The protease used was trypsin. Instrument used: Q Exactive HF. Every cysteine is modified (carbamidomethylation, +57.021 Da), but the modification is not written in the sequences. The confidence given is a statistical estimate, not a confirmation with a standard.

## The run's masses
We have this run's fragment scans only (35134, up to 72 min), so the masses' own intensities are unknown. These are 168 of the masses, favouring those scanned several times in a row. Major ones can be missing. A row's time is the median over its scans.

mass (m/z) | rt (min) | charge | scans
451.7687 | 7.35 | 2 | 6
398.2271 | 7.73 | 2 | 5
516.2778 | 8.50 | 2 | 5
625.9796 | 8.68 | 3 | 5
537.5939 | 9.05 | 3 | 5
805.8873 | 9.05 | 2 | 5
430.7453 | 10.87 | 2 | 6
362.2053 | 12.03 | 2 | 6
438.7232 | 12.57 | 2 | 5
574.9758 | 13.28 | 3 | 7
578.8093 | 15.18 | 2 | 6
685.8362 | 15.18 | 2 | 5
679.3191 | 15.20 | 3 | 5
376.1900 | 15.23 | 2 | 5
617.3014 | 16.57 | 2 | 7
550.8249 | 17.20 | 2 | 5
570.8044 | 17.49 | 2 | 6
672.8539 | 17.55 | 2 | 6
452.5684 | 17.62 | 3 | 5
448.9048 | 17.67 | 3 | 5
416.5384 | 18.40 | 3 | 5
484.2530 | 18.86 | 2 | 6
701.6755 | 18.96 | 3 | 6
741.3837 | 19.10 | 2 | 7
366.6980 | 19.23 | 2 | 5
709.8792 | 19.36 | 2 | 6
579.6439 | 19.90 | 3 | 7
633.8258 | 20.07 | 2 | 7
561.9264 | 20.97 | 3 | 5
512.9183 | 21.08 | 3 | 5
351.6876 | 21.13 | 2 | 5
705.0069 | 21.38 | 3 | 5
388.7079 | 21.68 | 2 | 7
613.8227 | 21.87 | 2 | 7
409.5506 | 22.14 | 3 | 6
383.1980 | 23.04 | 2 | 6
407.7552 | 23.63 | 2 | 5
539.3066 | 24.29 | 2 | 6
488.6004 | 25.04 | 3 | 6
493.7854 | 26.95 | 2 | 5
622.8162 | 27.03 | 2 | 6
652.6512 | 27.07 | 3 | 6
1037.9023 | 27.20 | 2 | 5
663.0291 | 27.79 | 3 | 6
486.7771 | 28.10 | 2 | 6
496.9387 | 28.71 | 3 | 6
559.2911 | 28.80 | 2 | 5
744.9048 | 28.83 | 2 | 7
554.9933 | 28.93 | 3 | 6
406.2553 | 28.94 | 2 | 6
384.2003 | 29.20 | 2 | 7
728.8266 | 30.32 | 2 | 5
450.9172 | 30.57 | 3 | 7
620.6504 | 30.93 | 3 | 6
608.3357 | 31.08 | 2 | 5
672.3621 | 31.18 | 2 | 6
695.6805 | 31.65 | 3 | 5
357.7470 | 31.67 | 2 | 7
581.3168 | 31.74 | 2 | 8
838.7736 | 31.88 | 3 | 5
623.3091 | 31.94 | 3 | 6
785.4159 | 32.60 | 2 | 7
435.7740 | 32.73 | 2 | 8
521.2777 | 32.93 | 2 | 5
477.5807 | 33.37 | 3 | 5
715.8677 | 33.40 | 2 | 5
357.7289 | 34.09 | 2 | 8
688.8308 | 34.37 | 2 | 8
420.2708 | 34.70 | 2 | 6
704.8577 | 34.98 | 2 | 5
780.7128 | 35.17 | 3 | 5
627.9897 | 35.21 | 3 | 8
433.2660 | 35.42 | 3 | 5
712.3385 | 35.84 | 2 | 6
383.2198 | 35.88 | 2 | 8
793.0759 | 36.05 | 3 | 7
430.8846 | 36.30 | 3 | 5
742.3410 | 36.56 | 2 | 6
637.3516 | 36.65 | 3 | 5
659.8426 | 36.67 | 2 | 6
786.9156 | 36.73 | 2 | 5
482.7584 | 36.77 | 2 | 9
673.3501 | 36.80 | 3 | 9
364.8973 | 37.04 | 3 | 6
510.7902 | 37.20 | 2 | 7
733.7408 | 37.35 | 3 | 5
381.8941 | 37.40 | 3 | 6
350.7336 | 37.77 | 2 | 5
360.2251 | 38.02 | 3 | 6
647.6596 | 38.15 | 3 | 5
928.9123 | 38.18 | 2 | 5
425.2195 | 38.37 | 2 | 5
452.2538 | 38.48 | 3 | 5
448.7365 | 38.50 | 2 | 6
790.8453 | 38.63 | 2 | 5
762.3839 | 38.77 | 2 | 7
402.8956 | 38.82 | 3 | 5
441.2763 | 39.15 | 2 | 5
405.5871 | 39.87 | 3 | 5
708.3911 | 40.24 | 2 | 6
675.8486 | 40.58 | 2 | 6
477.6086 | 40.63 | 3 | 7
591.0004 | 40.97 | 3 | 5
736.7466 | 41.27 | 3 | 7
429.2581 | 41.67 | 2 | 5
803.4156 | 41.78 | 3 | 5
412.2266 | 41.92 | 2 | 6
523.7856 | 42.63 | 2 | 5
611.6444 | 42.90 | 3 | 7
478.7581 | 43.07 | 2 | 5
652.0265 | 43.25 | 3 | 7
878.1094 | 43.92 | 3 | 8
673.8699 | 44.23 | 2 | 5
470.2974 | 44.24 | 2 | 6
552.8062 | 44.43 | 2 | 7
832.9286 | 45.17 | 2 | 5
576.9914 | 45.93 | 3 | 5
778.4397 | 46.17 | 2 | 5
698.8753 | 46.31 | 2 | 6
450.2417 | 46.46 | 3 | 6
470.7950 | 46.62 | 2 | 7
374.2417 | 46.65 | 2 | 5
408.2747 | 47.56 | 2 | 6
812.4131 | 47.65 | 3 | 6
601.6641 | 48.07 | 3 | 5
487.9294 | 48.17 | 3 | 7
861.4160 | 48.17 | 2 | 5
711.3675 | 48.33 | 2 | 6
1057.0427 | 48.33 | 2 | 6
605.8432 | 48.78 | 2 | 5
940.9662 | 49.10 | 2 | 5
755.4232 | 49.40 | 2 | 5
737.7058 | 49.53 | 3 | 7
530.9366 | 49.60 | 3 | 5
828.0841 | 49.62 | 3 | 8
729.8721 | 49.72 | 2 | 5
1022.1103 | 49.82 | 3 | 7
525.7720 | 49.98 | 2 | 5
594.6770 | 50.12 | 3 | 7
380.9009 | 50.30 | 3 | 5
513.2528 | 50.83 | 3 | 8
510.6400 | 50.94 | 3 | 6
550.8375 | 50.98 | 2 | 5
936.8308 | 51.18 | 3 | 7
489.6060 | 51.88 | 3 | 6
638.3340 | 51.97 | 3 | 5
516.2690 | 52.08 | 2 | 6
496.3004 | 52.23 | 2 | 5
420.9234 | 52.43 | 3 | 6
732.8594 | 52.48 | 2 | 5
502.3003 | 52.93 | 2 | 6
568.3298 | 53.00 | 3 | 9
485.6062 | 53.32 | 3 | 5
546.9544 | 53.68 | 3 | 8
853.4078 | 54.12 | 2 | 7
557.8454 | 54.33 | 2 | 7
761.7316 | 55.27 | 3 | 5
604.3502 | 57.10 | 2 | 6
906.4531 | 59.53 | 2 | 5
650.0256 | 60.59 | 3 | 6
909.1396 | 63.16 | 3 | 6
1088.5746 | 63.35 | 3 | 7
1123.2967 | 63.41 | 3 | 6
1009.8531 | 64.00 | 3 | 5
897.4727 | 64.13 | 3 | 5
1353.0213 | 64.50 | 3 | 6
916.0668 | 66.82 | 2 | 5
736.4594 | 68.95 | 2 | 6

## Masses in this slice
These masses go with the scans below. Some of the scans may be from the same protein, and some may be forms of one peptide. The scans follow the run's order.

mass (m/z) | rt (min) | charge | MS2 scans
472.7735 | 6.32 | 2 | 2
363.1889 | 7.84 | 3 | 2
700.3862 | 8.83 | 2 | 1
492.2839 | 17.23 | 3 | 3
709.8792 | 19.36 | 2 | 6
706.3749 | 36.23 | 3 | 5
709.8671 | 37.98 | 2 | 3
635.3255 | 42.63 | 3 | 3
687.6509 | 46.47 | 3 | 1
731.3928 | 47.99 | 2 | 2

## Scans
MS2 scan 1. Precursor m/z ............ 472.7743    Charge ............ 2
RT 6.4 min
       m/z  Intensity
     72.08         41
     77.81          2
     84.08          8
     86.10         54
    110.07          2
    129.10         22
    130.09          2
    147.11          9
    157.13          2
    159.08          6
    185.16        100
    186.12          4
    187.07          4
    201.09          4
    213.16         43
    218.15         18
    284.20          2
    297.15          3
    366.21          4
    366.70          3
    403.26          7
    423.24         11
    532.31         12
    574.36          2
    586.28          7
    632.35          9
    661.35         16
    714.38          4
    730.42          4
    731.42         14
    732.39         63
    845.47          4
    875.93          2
Assignment: VLAEEGKAK
Confidence: 99%
Fragment annotation:
- 147.11: y1
- 218.15: y2
- 403.26: y4
- 532.31: y5
- 661.35: y6
- 732.39: y7
- 366.70: y7++
- 845.47: y8
- 423.24: y8++
- 213.16: b2
- 284.20: b3
- 129.10: y1-H2O
- 130.09: y1-NH3
- 714.38: y7-H2O
- 185.16: a2
- 159.08: int EG-CO
- 186.12: int GK
- 187.07: int EG
- 201.09: int AE
- 72.08: immonium V
- 84.08: immonium K-NH3
- 86.10: immonium L/I

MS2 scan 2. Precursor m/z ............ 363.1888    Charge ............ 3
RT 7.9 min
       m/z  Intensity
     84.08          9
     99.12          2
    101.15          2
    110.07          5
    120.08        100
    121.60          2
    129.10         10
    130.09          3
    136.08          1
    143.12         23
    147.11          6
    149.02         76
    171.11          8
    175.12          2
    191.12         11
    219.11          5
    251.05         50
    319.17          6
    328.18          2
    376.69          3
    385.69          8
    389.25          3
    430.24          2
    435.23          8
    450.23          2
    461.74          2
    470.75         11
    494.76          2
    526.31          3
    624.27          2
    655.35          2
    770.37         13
Assignment: FAVDEHNKK
Confidence: 99%
Fragment annotation:
- 147.11: y1
- 389.25: y3
- 526.31: y4
- 655.35: y5
- 328.18: y5++
- 770.37: y6
- 385.69: y6++
- 435.23: y7++
- 470.75: y8++
- 219.11: b2
- 129.10: y1-H2O
- 130.09: y1-NH3
- 319.17: y5-H2O++
- 376.69: y6-H2O++
- 461.74: y8-H2O++
- 191.12: a2
- 143.12: int AV-CO
- 171.11: int AV
- 84.08: immonium K-NH3
- 110.07: immonium H
- 120.08: immonium F

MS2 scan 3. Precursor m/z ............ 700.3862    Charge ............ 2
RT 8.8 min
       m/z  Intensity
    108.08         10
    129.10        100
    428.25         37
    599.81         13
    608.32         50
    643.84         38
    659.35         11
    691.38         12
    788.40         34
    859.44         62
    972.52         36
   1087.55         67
Assignment: LAKDLAENNKGAR
Confidence: 99%
Fragment annotation:
- 659.35: y6
- 788.40: y7
- 859.44: y8
- 972.52: y9
- 1087.55: y10
- 608.32: y11++
- 643.84: y12++
- 428.25: b4
- 599.81: y11-NH3++
- 691.38: parent-H2O++

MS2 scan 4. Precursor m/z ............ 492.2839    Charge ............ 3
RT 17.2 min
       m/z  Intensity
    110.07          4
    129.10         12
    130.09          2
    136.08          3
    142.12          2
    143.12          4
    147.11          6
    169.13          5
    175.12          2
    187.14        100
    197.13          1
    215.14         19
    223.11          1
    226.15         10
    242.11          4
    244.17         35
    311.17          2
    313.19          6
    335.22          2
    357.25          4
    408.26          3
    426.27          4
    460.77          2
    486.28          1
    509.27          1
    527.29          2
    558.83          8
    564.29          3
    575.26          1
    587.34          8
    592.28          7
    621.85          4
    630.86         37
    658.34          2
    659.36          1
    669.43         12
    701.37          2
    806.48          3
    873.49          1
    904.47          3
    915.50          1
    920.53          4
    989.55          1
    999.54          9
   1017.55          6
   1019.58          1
Assignment: TLSGPVNHPSKLPK
Confidence: 75%
Alternatives: anything else (25%)
Fragment annotation:
- 147.11: y1
- 244.17: y2
- 357.25: y3
- 669.43: y6
- 335.22: y6++
- 806.48: y7
- 920.53: y8
- 460.77: y8++
- 558.83: y10++
- 587.34: y11++
- 630.86: y12++
- 215.14: b2
- 129.10: y1-H2O
- 130.09: y1-NH3
- 226.15: y2-H2O
- 621.85: y12-H2O++
- 197.13: b2-H2O
- 187.14: a2
- 486.28: parent-H2O+++
- 242.11: int SGP
- 311.17: int PVN
- 313.19: int PSK
- 426.27: int PSKL
- 110.07: immonium H

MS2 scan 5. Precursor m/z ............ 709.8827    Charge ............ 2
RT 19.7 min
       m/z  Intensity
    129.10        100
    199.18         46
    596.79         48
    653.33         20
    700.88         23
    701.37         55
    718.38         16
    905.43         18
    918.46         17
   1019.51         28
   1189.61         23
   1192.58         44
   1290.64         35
Assignment: KTGLTEAVQTGTGR
Confidence: 90%
Fragment annotation:
- 718.38: y7
- 918.46: y9
- 1019.51: y10
- 1189.61: y12
- 700.88: parent-H2O++

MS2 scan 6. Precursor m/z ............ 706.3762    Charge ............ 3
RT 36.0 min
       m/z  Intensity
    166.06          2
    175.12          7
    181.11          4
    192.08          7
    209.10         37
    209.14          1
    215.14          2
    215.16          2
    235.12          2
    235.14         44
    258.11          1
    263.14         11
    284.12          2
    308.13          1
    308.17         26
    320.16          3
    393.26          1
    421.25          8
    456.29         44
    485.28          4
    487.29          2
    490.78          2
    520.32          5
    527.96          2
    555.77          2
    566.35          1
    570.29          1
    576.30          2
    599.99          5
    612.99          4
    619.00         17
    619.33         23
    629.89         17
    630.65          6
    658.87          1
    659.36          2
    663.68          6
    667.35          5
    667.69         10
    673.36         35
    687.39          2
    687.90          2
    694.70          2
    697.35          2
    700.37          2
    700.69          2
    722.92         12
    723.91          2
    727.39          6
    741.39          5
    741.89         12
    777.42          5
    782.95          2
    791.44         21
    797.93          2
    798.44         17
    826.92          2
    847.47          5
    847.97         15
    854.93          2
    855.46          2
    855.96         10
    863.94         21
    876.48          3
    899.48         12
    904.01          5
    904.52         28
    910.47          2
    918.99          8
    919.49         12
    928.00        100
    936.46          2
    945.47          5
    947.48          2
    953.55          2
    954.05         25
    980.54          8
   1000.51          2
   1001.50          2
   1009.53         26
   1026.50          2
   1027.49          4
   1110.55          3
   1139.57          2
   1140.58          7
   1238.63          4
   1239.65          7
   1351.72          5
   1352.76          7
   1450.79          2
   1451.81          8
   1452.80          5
Assignment: VYGSEHADILRVPFRTEK
Confidence: 99%
Fragment annotation:
- 777.42: y6
- 876.48: y7
- 629.89: y10++
- 687.39: y11++
- 722.92: y12++
- 791.44: y13++
- 855.96: y14++
- 899.48: y15++
- 599.99: y15+++
- 928.00: y16++
- 619.00: y16+++
- 1009.53: y17++
- 673.36: y17+++
- 263.14: b2
- 320.16: b3
- 782.95: y13-NH3++
- 847.47: y14-NH3++
- 918.99: y16-H2O++
- 919.49: y16-NH3++
- 1000.51: y17-H2O++
- 235.14: a2
- 700.37: parent-H2O+++
- 700.69: parent-NH3+++
- 619.33: y16+++ isotope
- 687.90: y11++ isotope

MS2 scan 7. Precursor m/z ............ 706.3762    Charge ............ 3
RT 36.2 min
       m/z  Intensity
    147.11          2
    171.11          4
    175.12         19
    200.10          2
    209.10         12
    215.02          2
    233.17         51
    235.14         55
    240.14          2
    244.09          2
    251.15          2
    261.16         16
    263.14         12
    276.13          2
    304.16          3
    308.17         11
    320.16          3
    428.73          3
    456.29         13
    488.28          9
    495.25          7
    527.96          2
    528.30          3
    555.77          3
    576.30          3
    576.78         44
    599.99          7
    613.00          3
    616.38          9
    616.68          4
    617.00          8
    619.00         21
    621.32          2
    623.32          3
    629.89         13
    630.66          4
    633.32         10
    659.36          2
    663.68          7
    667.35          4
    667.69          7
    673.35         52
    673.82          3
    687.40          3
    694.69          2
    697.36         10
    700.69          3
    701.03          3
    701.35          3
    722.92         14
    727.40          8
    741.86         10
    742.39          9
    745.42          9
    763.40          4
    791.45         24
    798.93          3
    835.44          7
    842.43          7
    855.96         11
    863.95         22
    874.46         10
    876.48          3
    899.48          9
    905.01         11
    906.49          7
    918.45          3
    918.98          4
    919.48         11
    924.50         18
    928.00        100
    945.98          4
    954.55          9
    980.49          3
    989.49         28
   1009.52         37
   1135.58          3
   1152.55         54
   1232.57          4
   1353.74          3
Same precursor as scan 6 and at about the same time. The peaks in common include that scan's y13++, y14++, y15++, y15+++, y16++, y16+++, y17++ and y17+++.
Assignment: VYGSEHADILRVPFRTEK
Confidence: 99%
Fragment annotation:
- 147.11: y1
- 629.89: y10++
- 687.40: y11++
- 722.92: y12++
- 791.45: y13++
- 855.96: y14++
- 899.48: y15++
- 599.99: y15+++
- 928.00: y16++
- 619.00: y16+++
- 1009.52: y17++
- 673.35: y17+++
- 263.14: b2
- 320.16: b3
- 621.32: b11++
- 918.98: y16-H2O++
- 919.48: y16-NH3++
- 235.14: a2

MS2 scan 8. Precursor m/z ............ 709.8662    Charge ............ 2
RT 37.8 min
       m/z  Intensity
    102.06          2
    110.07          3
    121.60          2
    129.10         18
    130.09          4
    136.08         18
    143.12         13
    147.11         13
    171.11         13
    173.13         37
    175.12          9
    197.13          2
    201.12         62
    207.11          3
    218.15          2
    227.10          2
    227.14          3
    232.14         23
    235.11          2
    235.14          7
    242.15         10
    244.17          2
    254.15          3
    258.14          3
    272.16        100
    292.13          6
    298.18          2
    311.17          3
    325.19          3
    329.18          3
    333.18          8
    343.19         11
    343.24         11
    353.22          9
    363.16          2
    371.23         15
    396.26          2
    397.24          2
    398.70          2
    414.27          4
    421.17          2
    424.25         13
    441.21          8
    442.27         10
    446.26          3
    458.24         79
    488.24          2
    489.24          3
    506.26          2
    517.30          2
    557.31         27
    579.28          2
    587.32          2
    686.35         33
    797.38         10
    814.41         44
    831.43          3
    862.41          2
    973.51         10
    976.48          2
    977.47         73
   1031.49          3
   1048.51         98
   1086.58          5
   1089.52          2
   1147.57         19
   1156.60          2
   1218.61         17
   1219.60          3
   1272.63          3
Assignment: no reliable match

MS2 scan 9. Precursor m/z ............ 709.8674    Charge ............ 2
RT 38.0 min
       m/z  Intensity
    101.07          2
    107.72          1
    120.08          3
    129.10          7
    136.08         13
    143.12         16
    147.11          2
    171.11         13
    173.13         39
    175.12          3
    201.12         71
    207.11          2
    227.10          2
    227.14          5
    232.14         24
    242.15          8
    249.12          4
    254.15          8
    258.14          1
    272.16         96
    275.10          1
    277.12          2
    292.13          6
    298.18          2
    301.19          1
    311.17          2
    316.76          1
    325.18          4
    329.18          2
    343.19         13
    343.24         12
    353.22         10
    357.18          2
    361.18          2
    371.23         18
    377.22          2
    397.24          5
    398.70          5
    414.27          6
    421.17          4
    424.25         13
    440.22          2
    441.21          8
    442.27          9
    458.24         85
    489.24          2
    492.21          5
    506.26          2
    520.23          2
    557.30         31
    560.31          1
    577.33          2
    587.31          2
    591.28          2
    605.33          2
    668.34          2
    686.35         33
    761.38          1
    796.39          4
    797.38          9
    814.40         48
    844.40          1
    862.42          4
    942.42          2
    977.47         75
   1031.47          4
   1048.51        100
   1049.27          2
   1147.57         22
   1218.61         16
Assignment: no reliable match

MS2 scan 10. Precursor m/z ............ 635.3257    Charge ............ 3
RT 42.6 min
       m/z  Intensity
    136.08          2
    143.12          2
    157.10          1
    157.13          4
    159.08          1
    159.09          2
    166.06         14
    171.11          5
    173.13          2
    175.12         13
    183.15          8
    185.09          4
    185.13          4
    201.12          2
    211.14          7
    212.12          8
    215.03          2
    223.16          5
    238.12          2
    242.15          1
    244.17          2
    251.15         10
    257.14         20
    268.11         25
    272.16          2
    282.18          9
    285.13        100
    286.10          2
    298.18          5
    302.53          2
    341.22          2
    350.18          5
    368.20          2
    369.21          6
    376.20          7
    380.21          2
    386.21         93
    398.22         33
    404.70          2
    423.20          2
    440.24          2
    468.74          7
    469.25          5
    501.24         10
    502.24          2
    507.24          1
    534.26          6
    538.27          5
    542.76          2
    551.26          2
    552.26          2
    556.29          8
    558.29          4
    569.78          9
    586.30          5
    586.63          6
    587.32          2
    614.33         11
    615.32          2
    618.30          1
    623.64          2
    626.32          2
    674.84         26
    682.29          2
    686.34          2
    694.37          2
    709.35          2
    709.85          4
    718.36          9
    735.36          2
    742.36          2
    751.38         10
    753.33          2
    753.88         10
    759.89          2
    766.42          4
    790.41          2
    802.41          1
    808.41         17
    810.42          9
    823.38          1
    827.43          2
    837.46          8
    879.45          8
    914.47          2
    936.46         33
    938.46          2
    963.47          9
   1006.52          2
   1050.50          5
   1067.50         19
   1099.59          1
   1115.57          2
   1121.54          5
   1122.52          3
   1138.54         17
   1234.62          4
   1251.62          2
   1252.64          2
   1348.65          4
Assignment: FHLASPLAMGAGHIDPNR
Confidence: 99%
Fragment annotation:
- 175.12: y1
- 386.21: y3
- 501.24: y4
- 614.33: y5
- 751.38: y6
- 376.20: y6++
- 808.41: y7
- 404.70: y7++
- 879.45: y8
- 936.46: y9
- 468.74: y9++
- 1067.50: y10
- 534.26: y10++
- 1138.54: y11
- 569.78: y11++
- 1251.62: y12
- 626.32: y12++
- 674.84: y13++
- 718.36: y14++
- 753.88: y15++
- 810.42: y16++
- 586.30: y17+++
- 285.13: b2
- 398.22: b3
- 469.25: b4
- 556.29: b5
- 766.42: b7
- 837.46: b8
- 759.89: b15++
- 368.20: y3-H2O
- 790.41: y7-H2O
- 709.35: y14-H2O++
- 709.85: y14-NH3++
- 380.21: b3-H2O
- 538.27: b5-H2O
- 257.14: a2
- 157.10: int SP-CO
- 157.13: int LA-CO
- 159.08: int AS
- 183.15: int PL-CO
- 185.09: int SP
- 185.13: int LA
- 211.14: int PL
- 223.16: int HL-CO
- 251.15: int HL
- 272.16: int LAS
- 282.18: int PLA
- 298.18: int SPL
- 369.21: int LASP
- 423.20: int GHID
- 586.63: y17+++ isotope

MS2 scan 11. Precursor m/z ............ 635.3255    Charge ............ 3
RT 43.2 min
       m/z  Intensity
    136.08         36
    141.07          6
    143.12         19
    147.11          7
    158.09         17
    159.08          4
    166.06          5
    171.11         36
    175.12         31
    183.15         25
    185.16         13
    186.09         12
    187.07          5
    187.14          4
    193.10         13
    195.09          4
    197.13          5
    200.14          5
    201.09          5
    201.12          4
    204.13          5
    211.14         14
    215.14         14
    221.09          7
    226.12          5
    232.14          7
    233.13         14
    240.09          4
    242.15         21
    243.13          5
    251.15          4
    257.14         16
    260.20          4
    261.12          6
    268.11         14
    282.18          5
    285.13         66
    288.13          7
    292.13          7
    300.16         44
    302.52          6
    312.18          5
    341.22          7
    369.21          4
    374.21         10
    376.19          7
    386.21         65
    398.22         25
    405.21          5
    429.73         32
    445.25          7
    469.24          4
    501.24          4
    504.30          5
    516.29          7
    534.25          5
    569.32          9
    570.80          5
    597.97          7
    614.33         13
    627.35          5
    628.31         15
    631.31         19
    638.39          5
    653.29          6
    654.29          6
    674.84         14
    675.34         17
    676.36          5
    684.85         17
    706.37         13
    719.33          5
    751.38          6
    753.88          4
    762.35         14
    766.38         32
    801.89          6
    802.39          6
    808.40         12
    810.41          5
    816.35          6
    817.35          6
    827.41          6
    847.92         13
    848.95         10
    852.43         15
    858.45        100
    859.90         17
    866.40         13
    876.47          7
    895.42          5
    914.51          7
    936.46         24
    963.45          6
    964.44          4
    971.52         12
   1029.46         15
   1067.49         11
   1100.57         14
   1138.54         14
Same precursor as scan 10. Shared peaks include that scan's y7, y9, y10, y10++, y11, y13++, y15++ and y16++.
Assignment: FHLASPLAMGAGHIDPNR
Confidence: 99%
Fragment annotation:
- 175.12: y1
- 386.21: y3
- 501.24: y4
- 614.33: y5
- 751.38: y6
- 376.19: y6++
- 808.40: y7
- 936.46: y9
- 1067.49: y10
- 534.25: y10++
- 1138.54: y11
- 674.84: y13++
- 753.88: y15++
- 810.41: y16++
- 285.13: b2
- 398.22: b3
- 158.09: y1-NH3
- 801.89: y16-NH3++
- 257.14: a2
- 186.09: int GAG
- 282.18: int PLA
- 675.34: y13++ isotope

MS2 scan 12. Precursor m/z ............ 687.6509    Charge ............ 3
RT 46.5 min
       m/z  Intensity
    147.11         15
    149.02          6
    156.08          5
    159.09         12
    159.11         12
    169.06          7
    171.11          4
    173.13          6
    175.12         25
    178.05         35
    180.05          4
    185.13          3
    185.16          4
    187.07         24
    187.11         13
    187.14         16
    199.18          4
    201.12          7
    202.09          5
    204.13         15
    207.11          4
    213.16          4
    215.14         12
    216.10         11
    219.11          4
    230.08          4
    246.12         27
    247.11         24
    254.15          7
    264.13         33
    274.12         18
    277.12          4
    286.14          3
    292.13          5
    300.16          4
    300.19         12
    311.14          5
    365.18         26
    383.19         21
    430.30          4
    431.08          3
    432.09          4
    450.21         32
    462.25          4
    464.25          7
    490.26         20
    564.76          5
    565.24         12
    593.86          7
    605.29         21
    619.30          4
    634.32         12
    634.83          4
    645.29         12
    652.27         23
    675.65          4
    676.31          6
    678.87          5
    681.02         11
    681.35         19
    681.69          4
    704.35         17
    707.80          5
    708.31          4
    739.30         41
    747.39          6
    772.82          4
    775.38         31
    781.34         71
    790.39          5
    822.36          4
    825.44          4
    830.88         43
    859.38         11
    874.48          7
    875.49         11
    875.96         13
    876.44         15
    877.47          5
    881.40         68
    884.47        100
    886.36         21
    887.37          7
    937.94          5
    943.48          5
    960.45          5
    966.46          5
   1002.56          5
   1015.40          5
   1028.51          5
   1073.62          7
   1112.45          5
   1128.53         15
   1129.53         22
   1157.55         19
Assignment: EGLTVFRDQEFSSDMGSR
Confidence: 99%
Fragment annotation:
- 175.12: y1
- 450.21: y4
- 565.24: y5
- 652.27: y6
- 739.30: y7
- 886.36: y8
- 1015.40: y9
- 707.80: y12++
- 781.34: y13++
- 830.88: y14++
- 881.40: y15++
- 937.94: y16++
- 966.46: y17++
- 187.07: b2
- 300.16: b3
- 274.12: y5-H2O++
- 772.82: y13-NH3++
- 822.36: y14-NH3++
- 169.06: b2-H2O
- 383.19: b4-H2O
- 1028.51: b9-H2O
- 1157.55: b10-H2O

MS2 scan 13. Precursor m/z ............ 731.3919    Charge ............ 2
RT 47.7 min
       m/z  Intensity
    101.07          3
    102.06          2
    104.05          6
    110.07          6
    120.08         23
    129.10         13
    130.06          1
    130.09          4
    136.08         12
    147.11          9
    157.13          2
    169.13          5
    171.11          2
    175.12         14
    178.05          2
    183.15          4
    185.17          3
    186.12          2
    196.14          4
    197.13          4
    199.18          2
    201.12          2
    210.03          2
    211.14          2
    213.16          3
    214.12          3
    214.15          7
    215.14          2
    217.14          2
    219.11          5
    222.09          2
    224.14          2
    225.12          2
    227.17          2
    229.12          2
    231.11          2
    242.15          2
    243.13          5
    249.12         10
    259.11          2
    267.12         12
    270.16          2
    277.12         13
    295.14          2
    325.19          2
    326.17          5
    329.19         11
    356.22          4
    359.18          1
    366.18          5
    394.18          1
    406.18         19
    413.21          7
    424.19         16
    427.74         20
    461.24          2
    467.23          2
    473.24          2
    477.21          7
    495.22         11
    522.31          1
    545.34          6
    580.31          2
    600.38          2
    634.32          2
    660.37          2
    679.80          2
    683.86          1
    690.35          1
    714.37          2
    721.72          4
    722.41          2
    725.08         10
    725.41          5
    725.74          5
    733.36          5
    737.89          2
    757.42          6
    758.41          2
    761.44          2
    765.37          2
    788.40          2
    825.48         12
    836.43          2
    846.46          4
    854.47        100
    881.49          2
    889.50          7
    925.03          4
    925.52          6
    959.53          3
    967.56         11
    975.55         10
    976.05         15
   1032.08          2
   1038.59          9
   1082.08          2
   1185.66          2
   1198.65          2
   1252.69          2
Assignment: no reliable match

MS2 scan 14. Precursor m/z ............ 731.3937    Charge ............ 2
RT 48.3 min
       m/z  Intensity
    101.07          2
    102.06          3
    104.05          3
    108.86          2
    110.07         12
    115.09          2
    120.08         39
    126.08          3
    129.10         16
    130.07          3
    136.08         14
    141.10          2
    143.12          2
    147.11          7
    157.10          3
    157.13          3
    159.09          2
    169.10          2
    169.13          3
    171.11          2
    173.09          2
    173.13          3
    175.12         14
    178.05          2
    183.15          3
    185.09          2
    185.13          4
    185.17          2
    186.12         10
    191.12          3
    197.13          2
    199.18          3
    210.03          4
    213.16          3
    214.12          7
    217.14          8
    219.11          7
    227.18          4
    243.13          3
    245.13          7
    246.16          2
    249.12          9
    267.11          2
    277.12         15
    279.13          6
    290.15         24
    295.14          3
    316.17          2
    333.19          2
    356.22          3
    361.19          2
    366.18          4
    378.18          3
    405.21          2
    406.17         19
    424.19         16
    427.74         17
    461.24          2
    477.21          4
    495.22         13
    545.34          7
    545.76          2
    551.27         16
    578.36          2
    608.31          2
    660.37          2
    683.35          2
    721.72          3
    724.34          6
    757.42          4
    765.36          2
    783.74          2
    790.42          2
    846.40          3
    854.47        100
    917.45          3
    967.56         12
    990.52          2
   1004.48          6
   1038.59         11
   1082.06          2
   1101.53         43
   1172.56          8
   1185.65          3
Assignment: not identified

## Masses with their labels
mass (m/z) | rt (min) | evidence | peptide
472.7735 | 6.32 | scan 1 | VLAEEGKAK
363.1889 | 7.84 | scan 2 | FAVDEHNKK
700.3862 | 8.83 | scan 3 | LAKDLAENNKGAR
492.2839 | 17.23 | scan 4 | TLSGPVNHPSKLPK (uncertain)
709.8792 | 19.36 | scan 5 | KTGLTEAVQTGTGR
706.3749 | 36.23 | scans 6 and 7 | VYGSEHADILRVPFRTEK
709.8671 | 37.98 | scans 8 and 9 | unknown
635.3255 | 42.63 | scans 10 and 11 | FHLASPLAMGAGHIDPNR
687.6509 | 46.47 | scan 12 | EGLTVFRDQEFSSDMGSR
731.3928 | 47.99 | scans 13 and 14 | unknown